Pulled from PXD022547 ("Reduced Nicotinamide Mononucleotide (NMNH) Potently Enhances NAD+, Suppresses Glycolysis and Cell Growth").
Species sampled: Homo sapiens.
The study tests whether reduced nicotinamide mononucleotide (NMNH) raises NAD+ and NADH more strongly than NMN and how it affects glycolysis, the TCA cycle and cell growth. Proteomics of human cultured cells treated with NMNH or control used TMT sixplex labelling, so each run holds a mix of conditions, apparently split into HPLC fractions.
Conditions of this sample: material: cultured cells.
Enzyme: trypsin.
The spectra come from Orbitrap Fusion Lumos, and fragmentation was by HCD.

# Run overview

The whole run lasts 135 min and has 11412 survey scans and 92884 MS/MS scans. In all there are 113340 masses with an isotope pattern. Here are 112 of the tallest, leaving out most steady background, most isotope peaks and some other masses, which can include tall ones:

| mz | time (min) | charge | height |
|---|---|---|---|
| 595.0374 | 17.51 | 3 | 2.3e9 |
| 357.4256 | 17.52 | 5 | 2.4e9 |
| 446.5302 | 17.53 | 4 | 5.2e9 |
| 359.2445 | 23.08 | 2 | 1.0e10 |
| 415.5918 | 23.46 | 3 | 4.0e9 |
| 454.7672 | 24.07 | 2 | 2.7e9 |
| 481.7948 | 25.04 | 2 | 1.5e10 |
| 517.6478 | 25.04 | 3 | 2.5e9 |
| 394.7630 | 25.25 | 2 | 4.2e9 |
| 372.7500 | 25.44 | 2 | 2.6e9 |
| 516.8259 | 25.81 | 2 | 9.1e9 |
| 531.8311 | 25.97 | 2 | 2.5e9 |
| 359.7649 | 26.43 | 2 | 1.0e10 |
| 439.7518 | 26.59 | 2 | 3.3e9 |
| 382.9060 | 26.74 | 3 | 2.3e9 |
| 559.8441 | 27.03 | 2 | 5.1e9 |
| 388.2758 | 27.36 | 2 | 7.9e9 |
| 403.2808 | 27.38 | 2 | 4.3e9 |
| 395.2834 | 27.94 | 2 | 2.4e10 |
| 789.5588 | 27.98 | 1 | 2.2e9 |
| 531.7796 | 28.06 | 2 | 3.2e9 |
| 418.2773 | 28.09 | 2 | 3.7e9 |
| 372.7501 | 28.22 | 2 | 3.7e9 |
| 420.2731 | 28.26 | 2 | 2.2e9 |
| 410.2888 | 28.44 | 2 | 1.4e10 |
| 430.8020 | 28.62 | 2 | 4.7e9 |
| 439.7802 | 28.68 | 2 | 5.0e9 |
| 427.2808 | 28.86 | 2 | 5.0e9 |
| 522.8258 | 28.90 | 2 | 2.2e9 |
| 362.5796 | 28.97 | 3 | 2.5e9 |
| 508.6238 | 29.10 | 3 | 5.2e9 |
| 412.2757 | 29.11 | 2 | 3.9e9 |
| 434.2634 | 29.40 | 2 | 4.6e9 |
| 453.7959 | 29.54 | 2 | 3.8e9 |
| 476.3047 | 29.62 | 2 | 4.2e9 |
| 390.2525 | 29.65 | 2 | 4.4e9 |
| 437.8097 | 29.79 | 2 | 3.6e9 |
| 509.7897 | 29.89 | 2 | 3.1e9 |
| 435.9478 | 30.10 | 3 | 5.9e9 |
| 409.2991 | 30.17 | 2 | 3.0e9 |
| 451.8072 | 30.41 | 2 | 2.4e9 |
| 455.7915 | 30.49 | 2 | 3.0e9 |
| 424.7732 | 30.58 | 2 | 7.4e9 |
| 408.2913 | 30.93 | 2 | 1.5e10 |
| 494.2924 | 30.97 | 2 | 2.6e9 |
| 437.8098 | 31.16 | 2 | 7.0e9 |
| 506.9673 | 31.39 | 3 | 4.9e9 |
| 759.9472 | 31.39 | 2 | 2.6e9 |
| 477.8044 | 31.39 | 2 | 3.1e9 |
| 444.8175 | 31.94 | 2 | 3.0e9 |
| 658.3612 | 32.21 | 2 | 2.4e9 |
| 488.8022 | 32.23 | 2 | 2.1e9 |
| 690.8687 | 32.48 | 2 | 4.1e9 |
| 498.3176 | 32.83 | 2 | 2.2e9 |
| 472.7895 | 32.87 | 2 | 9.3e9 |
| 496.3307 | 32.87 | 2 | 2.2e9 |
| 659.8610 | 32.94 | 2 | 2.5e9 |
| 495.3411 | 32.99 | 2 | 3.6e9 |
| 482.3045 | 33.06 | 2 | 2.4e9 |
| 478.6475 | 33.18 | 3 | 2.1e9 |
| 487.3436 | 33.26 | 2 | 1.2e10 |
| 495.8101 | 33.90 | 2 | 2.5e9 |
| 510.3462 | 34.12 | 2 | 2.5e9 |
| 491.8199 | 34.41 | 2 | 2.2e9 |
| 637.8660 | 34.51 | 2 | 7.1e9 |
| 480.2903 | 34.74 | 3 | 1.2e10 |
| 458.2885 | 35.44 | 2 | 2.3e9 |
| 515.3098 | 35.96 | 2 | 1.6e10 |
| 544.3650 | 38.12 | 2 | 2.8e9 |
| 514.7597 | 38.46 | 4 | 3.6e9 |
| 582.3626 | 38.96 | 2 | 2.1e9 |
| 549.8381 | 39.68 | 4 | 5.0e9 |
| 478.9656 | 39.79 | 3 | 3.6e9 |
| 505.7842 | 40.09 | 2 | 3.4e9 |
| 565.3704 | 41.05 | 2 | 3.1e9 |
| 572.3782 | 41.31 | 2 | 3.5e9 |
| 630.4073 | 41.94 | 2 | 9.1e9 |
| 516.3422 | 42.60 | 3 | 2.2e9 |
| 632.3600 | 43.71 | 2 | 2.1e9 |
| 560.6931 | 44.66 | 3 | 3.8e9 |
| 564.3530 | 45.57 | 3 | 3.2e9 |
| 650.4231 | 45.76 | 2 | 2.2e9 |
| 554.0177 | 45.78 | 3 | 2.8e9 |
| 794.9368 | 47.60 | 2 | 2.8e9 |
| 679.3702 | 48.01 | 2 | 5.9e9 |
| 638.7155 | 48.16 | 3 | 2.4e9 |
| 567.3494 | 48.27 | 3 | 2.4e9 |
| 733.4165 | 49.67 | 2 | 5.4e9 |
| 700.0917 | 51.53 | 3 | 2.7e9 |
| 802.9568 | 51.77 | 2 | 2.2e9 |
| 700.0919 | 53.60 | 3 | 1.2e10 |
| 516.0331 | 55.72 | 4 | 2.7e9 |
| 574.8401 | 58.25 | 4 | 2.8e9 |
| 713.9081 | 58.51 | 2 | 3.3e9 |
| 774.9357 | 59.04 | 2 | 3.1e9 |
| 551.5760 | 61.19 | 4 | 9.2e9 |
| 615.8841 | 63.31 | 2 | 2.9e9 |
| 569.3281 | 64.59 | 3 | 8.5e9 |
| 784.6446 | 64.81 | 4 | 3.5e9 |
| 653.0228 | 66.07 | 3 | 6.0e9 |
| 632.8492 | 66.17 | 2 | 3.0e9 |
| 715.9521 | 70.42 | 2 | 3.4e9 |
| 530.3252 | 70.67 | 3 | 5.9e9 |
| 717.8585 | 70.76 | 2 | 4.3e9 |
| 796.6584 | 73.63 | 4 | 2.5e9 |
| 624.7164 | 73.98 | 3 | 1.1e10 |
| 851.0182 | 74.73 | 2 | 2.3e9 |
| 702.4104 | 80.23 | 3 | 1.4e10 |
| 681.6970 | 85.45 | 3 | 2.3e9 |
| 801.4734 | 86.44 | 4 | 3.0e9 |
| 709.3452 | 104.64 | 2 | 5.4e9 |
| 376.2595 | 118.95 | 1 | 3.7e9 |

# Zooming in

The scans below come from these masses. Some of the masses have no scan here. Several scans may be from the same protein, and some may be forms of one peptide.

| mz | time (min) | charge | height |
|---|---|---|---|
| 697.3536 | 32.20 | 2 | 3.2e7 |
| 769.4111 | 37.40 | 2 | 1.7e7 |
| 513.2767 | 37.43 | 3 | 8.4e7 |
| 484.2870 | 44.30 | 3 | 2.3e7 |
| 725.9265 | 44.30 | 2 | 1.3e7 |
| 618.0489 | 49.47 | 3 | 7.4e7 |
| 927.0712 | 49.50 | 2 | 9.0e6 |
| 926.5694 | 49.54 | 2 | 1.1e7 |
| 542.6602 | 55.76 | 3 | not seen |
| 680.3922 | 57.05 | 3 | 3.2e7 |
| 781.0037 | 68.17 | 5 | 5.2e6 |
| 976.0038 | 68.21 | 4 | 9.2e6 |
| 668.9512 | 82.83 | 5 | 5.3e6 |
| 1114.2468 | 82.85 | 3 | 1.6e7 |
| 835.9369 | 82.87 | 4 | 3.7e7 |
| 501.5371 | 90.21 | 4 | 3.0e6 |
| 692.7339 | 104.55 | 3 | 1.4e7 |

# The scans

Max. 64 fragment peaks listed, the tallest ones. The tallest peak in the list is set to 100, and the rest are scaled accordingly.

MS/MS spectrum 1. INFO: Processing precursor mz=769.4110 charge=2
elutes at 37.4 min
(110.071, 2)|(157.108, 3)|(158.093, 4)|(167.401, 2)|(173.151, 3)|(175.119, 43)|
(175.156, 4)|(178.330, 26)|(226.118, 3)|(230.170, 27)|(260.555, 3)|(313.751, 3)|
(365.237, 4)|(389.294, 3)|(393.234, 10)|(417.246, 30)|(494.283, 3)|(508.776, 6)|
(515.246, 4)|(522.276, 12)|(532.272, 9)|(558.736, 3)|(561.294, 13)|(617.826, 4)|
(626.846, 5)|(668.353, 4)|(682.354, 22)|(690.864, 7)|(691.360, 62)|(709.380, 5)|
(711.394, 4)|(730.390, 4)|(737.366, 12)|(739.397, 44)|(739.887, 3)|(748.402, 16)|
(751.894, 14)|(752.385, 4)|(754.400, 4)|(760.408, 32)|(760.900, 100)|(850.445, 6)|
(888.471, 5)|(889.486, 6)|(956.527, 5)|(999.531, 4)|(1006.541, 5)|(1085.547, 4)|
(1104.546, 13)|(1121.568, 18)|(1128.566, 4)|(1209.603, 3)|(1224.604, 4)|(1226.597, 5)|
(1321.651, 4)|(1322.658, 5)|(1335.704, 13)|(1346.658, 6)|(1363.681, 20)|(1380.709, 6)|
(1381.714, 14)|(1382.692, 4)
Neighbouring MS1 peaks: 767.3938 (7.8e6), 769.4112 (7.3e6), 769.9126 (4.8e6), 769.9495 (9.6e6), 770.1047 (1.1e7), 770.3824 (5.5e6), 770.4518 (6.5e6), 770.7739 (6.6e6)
Ranked matches:
  [+229.1629]-YESQLRDLER (99%)
From: Prefoldin subunit 6 (PFDN6, O15212)
Assignments: y1-H2O = 157.108 | y1-NH3 = 158.093 | y1 = 175.119 | cleaved tag = 230.170 | a1 = 365.237 | b1 = 393.234 | y3 = 417.246 | a2 = 494.283 | y8(2+) = 508.776 | y4-NH3 = 515.246 | b2 = 522.276 | y4 = 532.272 | b7(2+) = 561.294 | b8(2+) = 617.826 | b9(2+) = 682.354 | b4 = 737.366 | parent-H2O(2+) = 760.408 | parent-NH3(2+) = 760.900 | b5 = 850.445 | y8-NH3 = 999.531 | b6 = 1006.541 | b7-NH3 = 1104.546 | b7 = 1121.568 | y9-NH3 = 1128.566 | a9 = 1335.704 | b9-NH3 = 1346.658 | b9 = 1363.681

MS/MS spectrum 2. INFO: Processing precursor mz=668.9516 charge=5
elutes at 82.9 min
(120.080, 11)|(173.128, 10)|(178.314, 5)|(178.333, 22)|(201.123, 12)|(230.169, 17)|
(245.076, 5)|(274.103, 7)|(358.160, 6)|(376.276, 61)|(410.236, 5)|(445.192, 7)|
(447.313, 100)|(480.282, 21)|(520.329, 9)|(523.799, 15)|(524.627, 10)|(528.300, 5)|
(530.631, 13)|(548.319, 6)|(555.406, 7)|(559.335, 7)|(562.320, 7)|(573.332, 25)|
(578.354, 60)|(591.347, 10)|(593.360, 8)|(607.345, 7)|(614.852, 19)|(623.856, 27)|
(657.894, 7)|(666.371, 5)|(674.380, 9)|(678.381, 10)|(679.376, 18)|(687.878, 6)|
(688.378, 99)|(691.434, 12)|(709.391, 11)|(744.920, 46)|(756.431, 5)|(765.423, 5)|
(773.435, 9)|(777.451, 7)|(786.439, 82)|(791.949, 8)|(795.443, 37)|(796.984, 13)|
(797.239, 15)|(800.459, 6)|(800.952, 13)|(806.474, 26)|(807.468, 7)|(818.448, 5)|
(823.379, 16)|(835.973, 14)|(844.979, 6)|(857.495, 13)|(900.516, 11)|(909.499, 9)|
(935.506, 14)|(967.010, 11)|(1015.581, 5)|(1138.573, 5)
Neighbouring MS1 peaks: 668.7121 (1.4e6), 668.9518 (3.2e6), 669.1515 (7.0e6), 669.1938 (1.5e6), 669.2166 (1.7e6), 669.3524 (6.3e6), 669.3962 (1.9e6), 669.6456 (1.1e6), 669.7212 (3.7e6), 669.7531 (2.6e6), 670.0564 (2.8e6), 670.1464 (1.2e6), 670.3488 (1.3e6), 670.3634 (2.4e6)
Ranked matches:
  [+229.1629]-K[+229.1629]QEDSVTELTVEDSGESLEDLMAK[+229.1629] (99%)
From: Ubiquitin-like modifier-activating enzyme 5 (UBA5, Q9GZZ9)
Assignments: int VT-CO = 173.128 | int VT = 201.123 | cleaved tag = 230.169 | int ED = 245.076 | int SGE = 274.103 | int LED = 358.160 | y1 = 376.276 | int TVED = 445.192 | y2 = 447.313 | b4(2+) = 480.282 | b5(2+) = 523.799 | b6(2+) = 573.332 | y3 = 578.354 | b7-H2O(2+) = 614.852 | b7(2+) = 623.856 | b8-H2O(2+) = 679.376 | b8(2+) = 688.378 | y4 = 691.434 | b9(2+) = 744.920 | b10-H2O(2+) = 786.439 | b10(2+) = 795.443 | b11-H2O(2+) = 835.973 | b11(2+) = 844.979 | b12(2+) = 909.499 | y6 = 935.506 | b13(2+) = 967.010 | b17-NH3(2+) = 1138.573
Another precursor seems to contribute: [+229.1629]-LVIWGTDVNVAAC[+57.0215]K[+229.1629], charge 3, m/z 668.72; its peaks: b3 = 555.406 | y3 = 607.345 | y4 = 678.381 | y5 = 777.451

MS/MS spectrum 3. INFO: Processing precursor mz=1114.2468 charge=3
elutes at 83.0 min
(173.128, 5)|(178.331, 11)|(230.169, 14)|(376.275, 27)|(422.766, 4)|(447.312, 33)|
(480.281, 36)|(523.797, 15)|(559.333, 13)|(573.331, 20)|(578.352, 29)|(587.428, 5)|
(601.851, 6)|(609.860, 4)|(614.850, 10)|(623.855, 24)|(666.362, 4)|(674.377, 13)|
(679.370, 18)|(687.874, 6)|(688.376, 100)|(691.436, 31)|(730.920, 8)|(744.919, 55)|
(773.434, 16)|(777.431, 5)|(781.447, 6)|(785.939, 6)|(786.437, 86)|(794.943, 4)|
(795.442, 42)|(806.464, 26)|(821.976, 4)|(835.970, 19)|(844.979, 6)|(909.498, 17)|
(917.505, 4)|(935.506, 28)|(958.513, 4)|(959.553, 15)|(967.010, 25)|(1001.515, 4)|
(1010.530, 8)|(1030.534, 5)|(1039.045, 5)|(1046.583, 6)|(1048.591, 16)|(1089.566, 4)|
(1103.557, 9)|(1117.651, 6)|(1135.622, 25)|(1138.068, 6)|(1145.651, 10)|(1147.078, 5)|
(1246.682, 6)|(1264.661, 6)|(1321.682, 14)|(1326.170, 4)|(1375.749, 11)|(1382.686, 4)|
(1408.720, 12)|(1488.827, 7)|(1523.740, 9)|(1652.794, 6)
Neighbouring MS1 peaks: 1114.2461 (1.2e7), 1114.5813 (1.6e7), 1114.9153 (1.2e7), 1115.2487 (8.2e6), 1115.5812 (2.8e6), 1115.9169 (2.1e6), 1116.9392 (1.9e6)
Same neutral mass as scan 2, at another charge and at about the same time. Shared peaks include scan 2's b11(2+), b12(2+), b13(2+), y1, y2, y3, y4 and y6.
Ranked matches:
  [+229.1629]-K[+229.1629]QEDSVTELTVEDSGESLEDLMAK[+229.1629] (99%)
From: Ubiquitin-like modifier-activating enzyme 5 (UBA5, Q9GZZ9)
Assignments: cleaved tag = 230.169 | y1 = 376.275 | b3(2+) = 422.766 | y2 = 447.312 | b4(2+) = 480.281 | b5(2+) = 523.797 | b6(2+) = 573.331 | y3 = 578.352 | b1 = 587.428 | b7-H2O(2+) = 614.850 | b7(2+) = 623.855 | b8-H2O(2+) = 679.370 | b8(2+) = 688.376 | y4 = 691.436 | b9(2+) = 744.919 | b10-H2O(2+) = 786.437 | b10(2+) = 795.442 | y5 = 806.464 | b11-H2O(2+) = 835.970 | b11(2+) = 844.979 | b12(2+) = 909.498 | y6 = 935.506 | b4 = 959.553 | b13(2+) = 967.010 | b14-H2O(2+) = 1001.515 | b14(2+) = 1010.530 | b15(2+) = 1039.045 | b5 = 1046.583 | y7 = 1048.591 | b16(2+) = 1103.557 | y8 = 1135.622 | b17-H2O(2+) = 1138.068 | b6 = 1145.651 | b17(2+) = 1147.078 | y9 = 1264.661 | y10 = 1321.682 | b8 = 1375.749 | y11 = 1408.720 | b9 = 1488.827 | y12 = 1523.740 | y13 = 1652.794

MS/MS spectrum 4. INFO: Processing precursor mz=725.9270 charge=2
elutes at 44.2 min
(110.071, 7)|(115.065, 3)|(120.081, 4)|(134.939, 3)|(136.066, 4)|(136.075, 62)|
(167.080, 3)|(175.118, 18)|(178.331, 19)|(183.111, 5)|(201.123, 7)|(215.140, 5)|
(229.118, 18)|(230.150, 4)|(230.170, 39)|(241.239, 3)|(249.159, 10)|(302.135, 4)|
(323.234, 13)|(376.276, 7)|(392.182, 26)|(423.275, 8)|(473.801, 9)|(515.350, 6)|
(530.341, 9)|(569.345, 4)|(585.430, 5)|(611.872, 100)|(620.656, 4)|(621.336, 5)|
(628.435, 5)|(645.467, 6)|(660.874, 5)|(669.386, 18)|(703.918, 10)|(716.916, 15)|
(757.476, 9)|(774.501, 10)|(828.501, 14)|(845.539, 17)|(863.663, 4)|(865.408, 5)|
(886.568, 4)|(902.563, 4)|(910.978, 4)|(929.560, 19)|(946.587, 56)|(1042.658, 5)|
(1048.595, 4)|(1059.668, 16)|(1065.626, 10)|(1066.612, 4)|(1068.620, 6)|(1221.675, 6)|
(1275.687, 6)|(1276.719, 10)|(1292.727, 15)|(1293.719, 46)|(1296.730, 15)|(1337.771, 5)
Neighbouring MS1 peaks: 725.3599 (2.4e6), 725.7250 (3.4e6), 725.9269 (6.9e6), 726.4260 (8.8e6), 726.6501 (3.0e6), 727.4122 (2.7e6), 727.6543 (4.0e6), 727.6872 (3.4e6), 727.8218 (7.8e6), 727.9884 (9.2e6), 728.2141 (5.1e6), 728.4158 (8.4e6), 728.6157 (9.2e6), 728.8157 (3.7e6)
Ranked matches:
  LDYITAEIK[+229.1629]R (99%)
From: Prefoldin subunit 6 (PFDN6, O15212)
Assignments: imm(Y) = 136.075 | y1 = 175.118 | a2 = 201.123 | int IT = 215.140 | b2 = 229.118 | cleaved tag = 230.170 | int TAE = 302.135 | b3 = 392.182 | y5(2+) = 423.275 | y6(2+) = 473.801 | y2-NH3 = 515.350 | y7(2+) = 530.341 | y8(2+) = 611.872 | y3-NH3 = 628.435 | y3 = 645.467 | y9-NH3(2+) = 660.874 | y9(2+) = 669.386 | parent-H2O(2+) = 716.916 | y4-NH3 = 757.476 | y4 = 774.501 | y5-NH3 = 828.501 | y5 = 845.539 | y6-NH3 = 929.560 | y6 = 946.587 | y7-NH3 = 1042.658 | y7 = 1059.668 | b9 = 1276.719 | y9 = 1337.771

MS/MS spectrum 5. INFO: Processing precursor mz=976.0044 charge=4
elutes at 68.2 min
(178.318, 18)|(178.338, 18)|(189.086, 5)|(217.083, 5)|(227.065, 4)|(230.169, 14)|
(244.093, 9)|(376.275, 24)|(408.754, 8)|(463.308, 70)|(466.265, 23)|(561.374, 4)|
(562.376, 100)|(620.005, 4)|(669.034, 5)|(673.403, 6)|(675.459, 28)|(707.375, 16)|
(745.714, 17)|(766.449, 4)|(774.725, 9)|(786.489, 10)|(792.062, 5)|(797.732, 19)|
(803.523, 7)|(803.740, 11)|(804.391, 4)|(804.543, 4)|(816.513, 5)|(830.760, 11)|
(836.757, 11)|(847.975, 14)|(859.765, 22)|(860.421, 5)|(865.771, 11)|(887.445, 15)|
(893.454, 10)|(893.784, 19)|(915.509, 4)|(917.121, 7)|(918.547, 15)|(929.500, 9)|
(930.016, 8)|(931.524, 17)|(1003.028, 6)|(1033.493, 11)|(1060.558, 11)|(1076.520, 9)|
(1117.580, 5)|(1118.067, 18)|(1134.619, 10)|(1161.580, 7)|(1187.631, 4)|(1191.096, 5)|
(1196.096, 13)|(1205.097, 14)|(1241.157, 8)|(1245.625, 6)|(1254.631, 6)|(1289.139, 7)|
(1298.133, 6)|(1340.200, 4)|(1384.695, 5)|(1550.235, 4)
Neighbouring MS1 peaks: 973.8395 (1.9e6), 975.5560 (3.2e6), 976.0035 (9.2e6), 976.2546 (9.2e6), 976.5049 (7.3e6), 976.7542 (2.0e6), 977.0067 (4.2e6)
Ranked matches:
  [+229.1629]-NK[+229.1629]DDGK[+229.1629]WYYFDDSSVSTASEDQIVSK[+229.1629] (98%)
From: Ubiquitin carboxyl-terminal hydrolase 15 (USP15, Q9Y4E8)
Assignments: int ST = 189.086 | int SE = 217.083 | cleaved tag = 230.169 | int DQ = 244.093 | y1 = 376.275 | b3(2+) = 408.754 | y2 = 463.308 | b4(2+) = 466.265 | y3 = 562.376 | b9(3+) = 620.005 | b10(3+) = 669.034 | b6(2+) = 673.403 | y4 = 675.459 | b11(3+) = 707.375 | b12(3+) = 745.714 | b7(2+) = 766.449 | b13(3+) = 774.725 | y5-NH3 = 786.489 | y5 = 803.523 | b14(3+) = 803.740 | b15(3+) = 836.757 | b8(2+) = 847.975 | b16(3+) = 865.771 | y6 = 918.547 | b9(2+) = 929.500 | b4 = 931.524 | b10(2+) = 1003.028 | b21(3+) = 1033.493 | b11(2+) = 1060.558 | y8-NH3 = 1117.580 | b12(2+) = 1118.067 | y8 = 1134.619 | b13(2+) = 1161.580 | y9-H2O = 1187.631 | b14-H2O(2+) = 1196.096 | b14(2+) = 1205.097 | b15-H2O(2+) = 1245.625 | b15(2+) = 1254.631 | b16-H2O(2+) = 1289.139 | b16(2+) = 1298.133

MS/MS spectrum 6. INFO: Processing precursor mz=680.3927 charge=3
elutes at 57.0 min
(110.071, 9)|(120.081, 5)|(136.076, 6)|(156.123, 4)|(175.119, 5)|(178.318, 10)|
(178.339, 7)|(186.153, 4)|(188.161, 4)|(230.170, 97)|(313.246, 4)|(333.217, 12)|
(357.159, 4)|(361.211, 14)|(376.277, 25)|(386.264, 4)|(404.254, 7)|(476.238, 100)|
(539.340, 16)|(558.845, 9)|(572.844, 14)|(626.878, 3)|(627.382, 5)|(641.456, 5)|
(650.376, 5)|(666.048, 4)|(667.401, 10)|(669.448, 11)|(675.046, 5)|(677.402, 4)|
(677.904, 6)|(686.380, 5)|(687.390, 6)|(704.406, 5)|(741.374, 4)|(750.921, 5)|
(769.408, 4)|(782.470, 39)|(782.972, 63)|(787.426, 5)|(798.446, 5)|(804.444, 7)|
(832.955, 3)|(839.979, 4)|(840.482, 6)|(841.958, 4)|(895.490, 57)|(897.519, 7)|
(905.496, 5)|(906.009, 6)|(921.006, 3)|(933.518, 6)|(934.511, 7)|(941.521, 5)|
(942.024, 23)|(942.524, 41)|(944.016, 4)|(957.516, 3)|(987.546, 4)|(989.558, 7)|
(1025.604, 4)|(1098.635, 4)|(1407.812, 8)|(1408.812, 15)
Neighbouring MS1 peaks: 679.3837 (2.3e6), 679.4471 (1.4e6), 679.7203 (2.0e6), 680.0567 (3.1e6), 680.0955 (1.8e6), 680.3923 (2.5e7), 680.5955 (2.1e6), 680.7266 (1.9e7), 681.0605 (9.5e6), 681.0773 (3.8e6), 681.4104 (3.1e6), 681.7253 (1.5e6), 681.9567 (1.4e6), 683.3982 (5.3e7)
Ranked matches:
  [+229.1629]-MDPLTK[+229.1629]PMQYK[+229.1629] (99%)
From: Ubiquitin carboxyl-terminal hydrolase 15 (USP15, Q9Y4E8)
Assignments: imm(Y) = 136.076 | cleaved tag = 230.170 | a1 = 333.217 | int PMQ = 357.159 | b1 = 361.211 | y1 = 376.277 | b2 = 476.238 | y2 = 539.340 | b6(2+) = 572.844 | y6(2+) = 626.878 | y6(2+)+i = 627.382 | y3-NH3 = 650.376 | y3 = 667.401 | int PLTK[+229.1629] = 669.448 | y7(2+) = 677.402 | y7(2+)+i = 677.904 | b4 = 686.380 | b9(2+) = 750.921 | b5-H2O = 769.408 | y9(2+) = 782.470 | y9(2+)+i = 782.972 | b5 = 787.426 | y4 = 798.446 | y10(2+) = 839.979 | y10(2+)+i = 840.482 | y5 = 895.490

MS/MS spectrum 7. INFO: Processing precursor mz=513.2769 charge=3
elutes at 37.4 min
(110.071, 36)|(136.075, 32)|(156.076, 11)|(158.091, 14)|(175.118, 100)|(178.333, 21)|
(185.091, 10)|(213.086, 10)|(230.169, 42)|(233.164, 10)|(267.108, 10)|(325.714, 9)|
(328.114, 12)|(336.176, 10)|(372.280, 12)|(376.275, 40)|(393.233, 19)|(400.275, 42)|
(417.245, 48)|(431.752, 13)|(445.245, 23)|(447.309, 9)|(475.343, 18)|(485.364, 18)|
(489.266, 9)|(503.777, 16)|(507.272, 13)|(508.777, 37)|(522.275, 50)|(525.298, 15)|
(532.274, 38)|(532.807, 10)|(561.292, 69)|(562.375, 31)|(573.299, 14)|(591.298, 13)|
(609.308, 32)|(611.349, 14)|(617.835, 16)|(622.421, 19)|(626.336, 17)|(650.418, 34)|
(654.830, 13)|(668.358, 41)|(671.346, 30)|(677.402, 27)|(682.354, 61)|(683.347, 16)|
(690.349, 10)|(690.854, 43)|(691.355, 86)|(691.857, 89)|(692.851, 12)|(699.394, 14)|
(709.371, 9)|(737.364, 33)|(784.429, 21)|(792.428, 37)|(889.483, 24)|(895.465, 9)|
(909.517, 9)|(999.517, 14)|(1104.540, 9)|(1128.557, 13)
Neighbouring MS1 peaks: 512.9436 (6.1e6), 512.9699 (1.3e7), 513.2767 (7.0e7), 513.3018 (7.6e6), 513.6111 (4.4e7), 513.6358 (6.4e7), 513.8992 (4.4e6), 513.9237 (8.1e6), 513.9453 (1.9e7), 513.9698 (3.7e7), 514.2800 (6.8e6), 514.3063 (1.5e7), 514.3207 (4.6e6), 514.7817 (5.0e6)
Same neutral mass as scan 1, at another charge and at about the same time. The peaks in common include scan 1's b4, b7(2+), b8(2+), b9(2+), y1, y3, y4 and y8(2+).
Ranked matches:
  [+229.1629]-YESQLRDLER (99%)
From: Prefoldin subunit 6 (PFDN6, O15212)
Assignments: imm(Y) = 136.075 | y1-NH3 = 158.091 | y1 = 175.118 | cleaved tag = 230.169 | y5-NH3(2+) = 336.176 | b1 = 393.233 | y3 = 417.245 | b6(2+) = 503.777 | parent-H2O(3+) = 507.272 | y8(2+) = 508.777 | b2 = 522.275 | y4 = 532.274 | b7(2+) = 561.292 | y9(2+) = 573.299 | b3-H2O = 591.298 | b3 = 609.308 | b8(2+) = 617.835 | y5-NH3 = 671.346 | b9(2+) = 682.354 | a4 = 709.371 | b4 = 737.364 | y6-NH3 = 784.429 | y8-NH3 = 999.517 | y9-NH3 = 1128.557
Another precursor seems to contribute: [+229.1629]-GLIHPDDSVK[+229.1629], charge 3, m/z 513.64; its peaks: y1 = 376.275 | b2 = 400.275 | y2 = 475.343 | y3 = 562.375 | b4 = 650.418 | y4 = 677.402 | y5 = 792.428 | y6 = 889.483

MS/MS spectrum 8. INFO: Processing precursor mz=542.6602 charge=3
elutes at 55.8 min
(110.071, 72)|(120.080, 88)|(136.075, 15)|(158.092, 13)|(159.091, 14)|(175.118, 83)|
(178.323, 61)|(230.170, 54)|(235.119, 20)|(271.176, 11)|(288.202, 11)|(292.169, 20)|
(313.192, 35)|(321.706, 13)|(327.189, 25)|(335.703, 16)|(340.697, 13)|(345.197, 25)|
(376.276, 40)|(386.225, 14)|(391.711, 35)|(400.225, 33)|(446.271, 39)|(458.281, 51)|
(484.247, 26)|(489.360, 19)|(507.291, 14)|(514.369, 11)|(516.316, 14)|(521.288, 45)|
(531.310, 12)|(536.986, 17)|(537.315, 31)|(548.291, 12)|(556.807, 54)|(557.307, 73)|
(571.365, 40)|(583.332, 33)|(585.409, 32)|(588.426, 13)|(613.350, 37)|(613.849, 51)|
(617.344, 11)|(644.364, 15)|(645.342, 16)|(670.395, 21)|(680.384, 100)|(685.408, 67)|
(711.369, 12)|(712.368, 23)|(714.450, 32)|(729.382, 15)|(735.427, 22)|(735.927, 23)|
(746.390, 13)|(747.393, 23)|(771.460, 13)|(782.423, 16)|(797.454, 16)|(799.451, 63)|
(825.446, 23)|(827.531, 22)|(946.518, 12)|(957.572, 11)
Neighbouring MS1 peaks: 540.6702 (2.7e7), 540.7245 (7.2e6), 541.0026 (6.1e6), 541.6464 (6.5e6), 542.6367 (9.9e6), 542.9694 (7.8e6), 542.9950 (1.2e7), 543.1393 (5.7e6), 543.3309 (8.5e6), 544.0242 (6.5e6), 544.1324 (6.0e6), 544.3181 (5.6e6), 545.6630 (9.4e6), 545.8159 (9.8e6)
Ranked matches:
  [+229.1629]-RFHELEAIILR (99%)
From: CXXC-type zinc finger protein 1 (CXXC1, Q9P0U4)
Assignments: imm(H) = 110.071 | imm(F) = 120.080 | y1-NH3 = 158.092 | y1 = 175.118 | cleaved tag = 230.170 | y2-NH3 = 271.176 | y2 = 288.202 | b3-NH3(2+) = 327.189 | b3(2+) = 335.703 | b4-NH3(2+) = 391.711 | b4(2+) = 400.225 | y4 = 514.369 | b2-NH3 = 516.316 | b6(2+) = 521.288 | parent-NH3(3+) = 536.986 | parent-NH3(3+)+i = 537.315 | b7-NH3(2+) = 548.291 | b7(2+) = 556.807 | b7(2+)+i = 557.307 | y5 = 585.409 | b8(2+) = 613.350 | b8(2+)+i = 613.849 | b3 = 670.395 | y6 = 714.450 | b4-NH3 = 782.423 | b4 = 799.451 | y7 = 827.531

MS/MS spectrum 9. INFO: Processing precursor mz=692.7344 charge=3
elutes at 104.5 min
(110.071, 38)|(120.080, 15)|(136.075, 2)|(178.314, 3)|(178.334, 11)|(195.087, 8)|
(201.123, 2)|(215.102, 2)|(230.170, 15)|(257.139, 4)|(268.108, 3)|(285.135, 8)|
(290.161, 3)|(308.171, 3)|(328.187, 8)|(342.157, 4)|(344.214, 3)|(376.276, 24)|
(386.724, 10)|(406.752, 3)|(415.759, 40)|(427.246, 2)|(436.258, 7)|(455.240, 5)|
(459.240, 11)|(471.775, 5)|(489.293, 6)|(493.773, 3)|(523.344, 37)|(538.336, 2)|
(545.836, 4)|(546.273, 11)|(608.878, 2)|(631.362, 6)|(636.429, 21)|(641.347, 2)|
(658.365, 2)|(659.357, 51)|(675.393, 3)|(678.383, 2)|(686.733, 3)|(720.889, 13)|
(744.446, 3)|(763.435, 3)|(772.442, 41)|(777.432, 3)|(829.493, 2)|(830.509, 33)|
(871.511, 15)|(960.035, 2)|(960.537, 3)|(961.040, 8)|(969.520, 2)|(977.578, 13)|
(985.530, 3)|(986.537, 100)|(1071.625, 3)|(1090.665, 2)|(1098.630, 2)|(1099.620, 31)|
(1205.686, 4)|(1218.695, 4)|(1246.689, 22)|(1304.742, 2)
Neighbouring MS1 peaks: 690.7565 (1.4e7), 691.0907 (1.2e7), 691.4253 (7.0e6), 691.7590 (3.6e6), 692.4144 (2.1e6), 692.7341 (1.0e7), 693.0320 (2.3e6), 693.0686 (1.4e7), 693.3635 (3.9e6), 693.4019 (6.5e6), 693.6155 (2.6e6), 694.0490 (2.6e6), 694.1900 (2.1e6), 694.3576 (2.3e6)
Ranked matches:
  [+229.1629]-NDSIIVDIFHGLFK[+229.1629] (99%)
From: Ubiquitin carboxyl-terminal hydrolase 15 (USP15, Q9Y4E8)
Assignments: imm(H) = 110.071 | imm(F) = 120.080 | int HG = 195.087 | int SI = 201.123 | int VD = 215.102 | cleaved tag = 230.170 | int FH-CO = 257.139 | int FH = 285.135 | int HGL = 308.171 | int IVD = 328.187 | int FHG = 342.157 | b1 = 344.214 | y1 = 376.276 | y5(2+) = 415.759 | int IFHG = 455.240 | b2 = 459.240 | y6(2+) = 489.293 | y2 = 523.344 | y7(2+) = 545.836 | b3 = 546.273 | a4 = 631.362 | y3 = 636.429 | b4-H2O = 641.347 | b4 = 659.357 | parent-H2O(3+) = 686.733 | b11(2+) = 720.889 | a5 = 744.446 | b5 = 772.442 | b12(2+) = 777.432 | y5 = 830.509 | b6 = 871.511 | b7-NH3 = 969.520 | y6 = 977.578 | b7 = 986.537 | a8 = 1071.625 | y7 = 1090.665 | b8 = 1099.620 | y8 = 1205.686 | a9 = 1218.695 | b9 = 1246.689

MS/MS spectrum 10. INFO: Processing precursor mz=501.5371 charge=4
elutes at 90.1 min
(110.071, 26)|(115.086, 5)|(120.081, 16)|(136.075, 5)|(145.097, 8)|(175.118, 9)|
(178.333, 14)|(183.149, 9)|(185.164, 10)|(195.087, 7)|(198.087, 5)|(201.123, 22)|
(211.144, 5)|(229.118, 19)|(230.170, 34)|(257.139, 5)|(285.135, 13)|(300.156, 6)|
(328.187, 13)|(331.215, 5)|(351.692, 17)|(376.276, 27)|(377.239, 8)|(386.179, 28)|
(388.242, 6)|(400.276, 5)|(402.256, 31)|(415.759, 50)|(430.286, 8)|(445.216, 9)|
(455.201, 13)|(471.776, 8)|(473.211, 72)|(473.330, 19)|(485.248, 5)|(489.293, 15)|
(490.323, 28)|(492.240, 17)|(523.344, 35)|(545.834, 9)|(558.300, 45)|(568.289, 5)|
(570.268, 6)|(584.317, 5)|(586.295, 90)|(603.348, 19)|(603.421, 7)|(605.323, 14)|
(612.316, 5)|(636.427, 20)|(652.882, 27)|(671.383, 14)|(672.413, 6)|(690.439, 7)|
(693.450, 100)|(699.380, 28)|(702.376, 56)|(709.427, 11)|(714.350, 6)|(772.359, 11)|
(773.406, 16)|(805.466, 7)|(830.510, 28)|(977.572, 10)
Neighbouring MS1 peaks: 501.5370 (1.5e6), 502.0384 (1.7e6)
Compared with scan 9, the neutral mass is about 73.06 Da lighter. Recurring here: scan 9's y1, y2, y3, y5, y5(2+), y6, y6(2+) and y7(2+). Moved by the same mass: that scan's b2 to 386.179 (b3 here), b3 to 473.211 (b4 here), b4 to 586.295 (b5 here), b5 to 699.380 (b6 here).
Ranked matches:
  RNDSIIVDIFHGLFK[+229.1629] (99%)
From: Ubiquitin carboxyl-terminal hydrolase 15 (USP15, Q9Y4E8)
Assignments: imm(H) = 110.071 | imm(F) = 120.081 | int HG = 195.087 | int SI = 201.123 | int DI = 229.118 | cleaved tag = 230.170 | b5-NH3(2+) = 285.135 | int IVD = 328.187 | y1 = 376.276 | b3 = 386.179 | y5(2+) = 415.759 | a4 = 445.216 | b4-H2O = 455.201 | b4 = 473.211 | y6(2+) = 489.293 | y2 = 523.344 | y7(2+) = 545.834 | a5 = 558.300 | b5-H2O = 568.289 | b5 = 586.295 | y8(2+) = 603.348 | y3 = 636.427 | y9(2+) = 652.882 | a6 = 671.383 | y4 = 693.450 | b6 = 699.380 | y10(2+) = 709.427 | y5 = 830.510 | y6 = 977.572

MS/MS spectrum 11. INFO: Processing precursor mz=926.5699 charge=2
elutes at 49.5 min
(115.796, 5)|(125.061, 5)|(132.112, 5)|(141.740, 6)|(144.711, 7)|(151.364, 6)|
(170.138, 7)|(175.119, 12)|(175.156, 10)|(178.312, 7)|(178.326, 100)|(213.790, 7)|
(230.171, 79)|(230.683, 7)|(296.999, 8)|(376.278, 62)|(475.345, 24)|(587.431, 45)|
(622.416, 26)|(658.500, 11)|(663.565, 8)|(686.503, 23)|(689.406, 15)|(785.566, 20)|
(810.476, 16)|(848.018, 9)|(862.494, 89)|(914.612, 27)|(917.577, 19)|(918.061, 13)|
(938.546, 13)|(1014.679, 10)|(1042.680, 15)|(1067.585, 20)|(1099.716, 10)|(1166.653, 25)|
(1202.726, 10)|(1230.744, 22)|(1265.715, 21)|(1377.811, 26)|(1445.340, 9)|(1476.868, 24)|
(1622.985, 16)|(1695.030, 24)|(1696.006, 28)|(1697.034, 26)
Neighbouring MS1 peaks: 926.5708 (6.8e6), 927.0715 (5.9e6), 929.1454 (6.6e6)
Ranked matches:
  [+229.1629]-K[+229.1629]VVEQGMFVK[+229.1629] (99%)
From: Ubiquitin carboxyl-terminal hydrolase 15 (USP15, Q9Y4E8)
Assignments: cleaved tag = 230.171 | y1 = 376.278 | y2 = 475.345 | b1 = 587.431 | y3 = 622.416 | a2 = 658.500 | b2 = 686.503 | b8(2+) = 689.406 | b3 = 785.566 | y5 = 810.476 | b4 = 914.612 | parent-H2O(2+) = 917.577 | parent-NH3(2+) = 918.061 | y6 = 938.546 | a5 = 1014.679 | b5 = 1042.680 | y7 = 1067.585 | b6 = 1099.716 | y8 = 1166.653 | b7 = 1230.744 | y9 = 1265.715 | b8 = 1377.811 | b9 = 1476.868

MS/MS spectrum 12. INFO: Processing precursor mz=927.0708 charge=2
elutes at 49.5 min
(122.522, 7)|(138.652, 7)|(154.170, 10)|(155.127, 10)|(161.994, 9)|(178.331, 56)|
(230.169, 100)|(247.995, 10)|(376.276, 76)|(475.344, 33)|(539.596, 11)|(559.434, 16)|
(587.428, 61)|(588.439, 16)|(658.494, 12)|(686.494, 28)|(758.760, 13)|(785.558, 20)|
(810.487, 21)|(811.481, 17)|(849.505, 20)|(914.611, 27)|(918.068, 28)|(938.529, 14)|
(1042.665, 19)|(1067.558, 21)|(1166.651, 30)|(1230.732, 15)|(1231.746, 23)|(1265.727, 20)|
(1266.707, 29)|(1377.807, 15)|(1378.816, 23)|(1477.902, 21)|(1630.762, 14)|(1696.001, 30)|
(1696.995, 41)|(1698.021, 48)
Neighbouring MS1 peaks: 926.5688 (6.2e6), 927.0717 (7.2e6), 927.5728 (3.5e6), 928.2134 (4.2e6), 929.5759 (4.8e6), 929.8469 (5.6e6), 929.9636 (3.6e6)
Ranked matches:
  [+229.1629]-K[+229.1629]VVEQGMFVK[+229.1629] at M+1 (99%)
From: Ubiquitin carboxyl-terminal hydrolase 15 (USP15, Q9Y4E8)
Assignments: cleaved tag = 230.169 | y1 = 376.276 | y2 = 475.344 | a1 = 559.434 | b1 = 587.428 | a2 = 658.494 | b2 = 686.494 | b3 = 785.558 | y5 = 810.487 | b4 = 914.611 | parent-NH3(2+) = 918.068 | y6 = 938.529 | b5 = 1042.665 | y7 = 1067.558 | y8 = 1166.651 | b7 = 1230.732 | b7+i = 1231.746 | y9 = 1265.727 | b8 = 1377.807 | b8+i = 1378.816

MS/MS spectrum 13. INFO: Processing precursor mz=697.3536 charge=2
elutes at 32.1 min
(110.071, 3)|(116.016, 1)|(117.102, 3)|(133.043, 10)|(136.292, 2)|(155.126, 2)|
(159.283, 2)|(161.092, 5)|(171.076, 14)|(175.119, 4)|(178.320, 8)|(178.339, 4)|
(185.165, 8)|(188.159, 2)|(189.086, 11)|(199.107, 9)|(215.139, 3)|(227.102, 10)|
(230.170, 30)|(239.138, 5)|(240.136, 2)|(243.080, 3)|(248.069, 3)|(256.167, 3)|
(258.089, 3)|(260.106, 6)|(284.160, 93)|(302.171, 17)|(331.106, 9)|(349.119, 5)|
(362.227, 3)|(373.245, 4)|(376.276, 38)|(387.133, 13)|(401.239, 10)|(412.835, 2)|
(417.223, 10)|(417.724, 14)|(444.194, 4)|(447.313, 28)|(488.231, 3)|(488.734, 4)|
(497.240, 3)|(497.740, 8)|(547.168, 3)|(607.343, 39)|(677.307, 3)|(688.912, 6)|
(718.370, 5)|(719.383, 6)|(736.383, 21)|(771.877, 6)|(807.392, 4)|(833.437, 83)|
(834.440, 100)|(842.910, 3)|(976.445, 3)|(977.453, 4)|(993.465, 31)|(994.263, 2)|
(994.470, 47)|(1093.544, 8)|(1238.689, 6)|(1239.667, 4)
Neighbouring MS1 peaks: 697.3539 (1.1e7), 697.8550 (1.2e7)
Ranked matches:
  STLVC[+57.0215]PEC[+57.0215]AK[+229.1629] (99%)
From: Ubiquitin carboxyl-terminal hydrolase 15 (USP15, Q9Y4E8) (or a close relative)
Assignments: imm(C(cam)) = 133.043 | a2 = 161.092 | b2-H2O = 171.076 | b2 = 189.086 | int PE-CO = 199.107 | int TL = 215.139 | int PE = 227.102 | cleaved tag = 230.170 | int C[+57.0215]P = 258.089 | int VC[+57.0215] = 260.106 | b3-H2O = 284.160 | b3 = 302.171 | a4 = 373.245 | y1 = 376.276 | int C[+57.0215]PE = 387.133 | b4 = 401.239 | y5(2+) = 417.223 | y2 = 447.313 | y6-H2O(2+) = 488.231 | y6-H2O(2+)+i = 488.734 | y6(2+) = 497.240 | int C[+57.0215]PEC[+57.0215] = 547.168 | y3 = 607.343 | y4-H2O = 718.370 | y4 = 736.383 | y5 = 833.437 | y6-NH3 = 976.445 | y6 = 993.465

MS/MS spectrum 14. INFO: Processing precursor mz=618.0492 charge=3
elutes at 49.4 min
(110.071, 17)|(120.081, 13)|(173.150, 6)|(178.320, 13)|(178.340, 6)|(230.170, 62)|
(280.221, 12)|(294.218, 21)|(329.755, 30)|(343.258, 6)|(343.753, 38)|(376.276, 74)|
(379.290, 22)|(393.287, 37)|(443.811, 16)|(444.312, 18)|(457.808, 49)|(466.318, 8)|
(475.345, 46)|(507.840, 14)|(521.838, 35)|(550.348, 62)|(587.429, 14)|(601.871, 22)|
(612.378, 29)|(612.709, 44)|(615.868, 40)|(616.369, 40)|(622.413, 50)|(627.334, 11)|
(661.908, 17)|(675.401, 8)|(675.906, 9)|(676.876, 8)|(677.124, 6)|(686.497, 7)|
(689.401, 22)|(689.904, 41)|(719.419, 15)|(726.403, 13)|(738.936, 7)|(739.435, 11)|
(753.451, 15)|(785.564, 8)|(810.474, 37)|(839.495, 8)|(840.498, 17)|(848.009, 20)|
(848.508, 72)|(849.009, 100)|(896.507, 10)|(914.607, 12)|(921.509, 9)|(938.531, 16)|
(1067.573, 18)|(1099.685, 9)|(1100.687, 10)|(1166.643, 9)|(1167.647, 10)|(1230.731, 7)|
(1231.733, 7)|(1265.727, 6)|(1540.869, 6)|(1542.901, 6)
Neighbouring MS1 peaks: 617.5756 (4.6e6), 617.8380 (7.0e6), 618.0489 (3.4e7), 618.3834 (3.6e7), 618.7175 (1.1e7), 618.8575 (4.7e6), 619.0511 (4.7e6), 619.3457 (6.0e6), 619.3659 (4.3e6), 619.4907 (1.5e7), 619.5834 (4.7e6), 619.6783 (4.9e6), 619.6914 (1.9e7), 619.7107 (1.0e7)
Same neutral mass as scan 11, at another charge and at about the same time. Recurring here: scan 11's b8(2+), y1, y2, y3, y5, y6, y7 and y8.
Ranked matches:
  [+229.1629]-K[+229.1629]VVEQGMFVK[+229.1629] (99%)
From: Ubiquitin carboxyl-terminal hydrolase 15 (USP15, Q9Y4E8)
Assignments: imm(F) = 120.081 | cleaved tag = 230.170 | b1(2+) = 294.218 | b2(2+) = 343.753 | y1 = 376.276 | b3(2+) = 393.287 | b4(2+) = 457.808 | y2 = 475.345 | b5(2+) = 521.838 | b6(2+) = 550.348 | b1 = 587.429 | parent-NH3(3+) = 612.378 | parent-NH3(3+)+i = 612.709 | b7(2+) = 615.868 | b7(2+)+i = 616.369 | y3 = 622.413 | b2 = 686.497 | b8(2+) = 689.401 | b9(2+) = 738.936 | b9(2+)+i = 739.435 | y4 = 753.451 | b3 = 785.564 | y5 = 810.474 | b4 = 914.607 | y6-NH3 = 921.509 | y6 = 938.531 | y7 = 1067.573 | b6 = 1099.685 | b6+i = 1100.687 | y8 = 1166.643 | y8+i = 1167.647 | b7 = 1230.731 | b7+i = 1231.733

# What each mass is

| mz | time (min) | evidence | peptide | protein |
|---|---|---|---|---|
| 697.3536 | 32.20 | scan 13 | STLVC[+57.0215]PEC[+57.0215]AK[+229.1629] | USP15 (or a close relative) |
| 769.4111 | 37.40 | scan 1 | [+229.1629]-YESQLRDLER | PFDN6 |
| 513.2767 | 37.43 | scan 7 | [+229.1629]-YESQLRDLER | PFDN6 |
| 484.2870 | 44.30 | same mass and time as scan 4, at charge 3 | LDYITAEIK[+229.1629]R | PFDN6 |
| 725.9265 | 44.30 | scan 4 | LDYITAEIK[+229.1629]R | PFDN6 |
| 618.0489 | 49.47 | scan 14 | [+229.1629]-K[+229.1629]VVEQGMFVK[+229.1629] | USP15 |
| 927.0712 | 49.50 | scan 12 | [+229.1629]-K[+229.1629]VVEQGMFVK[+229.1629] at M+1 | USP15 |
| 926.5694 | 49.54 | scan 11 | [+229.1629]-K[+229.1629]VVEQGMFVK[+229.1629] | USP15 |
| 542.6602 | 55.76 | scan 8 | [+229.1629]-RFHELEAIILR | CXXC1 |
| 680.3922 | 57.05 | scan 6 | [+229.1629]-MDPLTK[+229.1629]PMQYK[+229.1629] | USP15 |
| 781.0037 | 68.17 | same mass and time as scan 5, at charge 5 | [+229.1629]-NK[+229.1629]DDGK[+229.1629]WYYFDDSSVSTASEDQIVSK[+229.1629] | USP15 |
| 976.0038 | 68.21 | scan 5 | [+229.1629]-NK[+229.1629]DDGK[+229.1629]WYYFDDSSVSTASEDQIVSK[+229.1629] | USP15 |
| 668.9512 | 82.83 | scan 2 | [+229.1629]-K[+229.1629]QEDSVTELTVEDSGESLEDLMAK[+229.1629] | UBA5 |
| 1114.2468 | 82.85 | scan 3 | [+229.1629]-K[+229.1629]QEDSVTELTVEDSGESLEDLMAK[+229.1629] | UBA5 |
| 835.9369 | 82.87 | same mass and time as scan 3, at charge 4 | [+229.1629]-K[+229.1629]QEDSVTELTVEDSGESLEDLMAK[+229.1629] | UBA5 |
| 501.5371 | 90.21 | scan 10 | RNDSIIVDIFHGLFK[+229.1629] | USP15 |
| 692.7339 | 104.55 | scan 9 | [+229.1629]-NDSIIVDIFHGLFK[+229.1629] | USP15 |

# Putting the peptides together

- Scans 1, 4 and 7: 2 peptides of Prefoldin subunit 6 (PFDN6, O15212). These scans cover residues 80-99 of its 129 residues.
- Scans 5, 6, 9, 10, 11, 12, 13 and 14: 6 peptides of Ubiquitin carboxyl-terminal hydrolase 15 (USP15, Q9Y4E8). These scans cover residues 116-125, 429-453, 483-493 and 898-923 of its 981 residues. 1 of the peptides could also come from a close relative.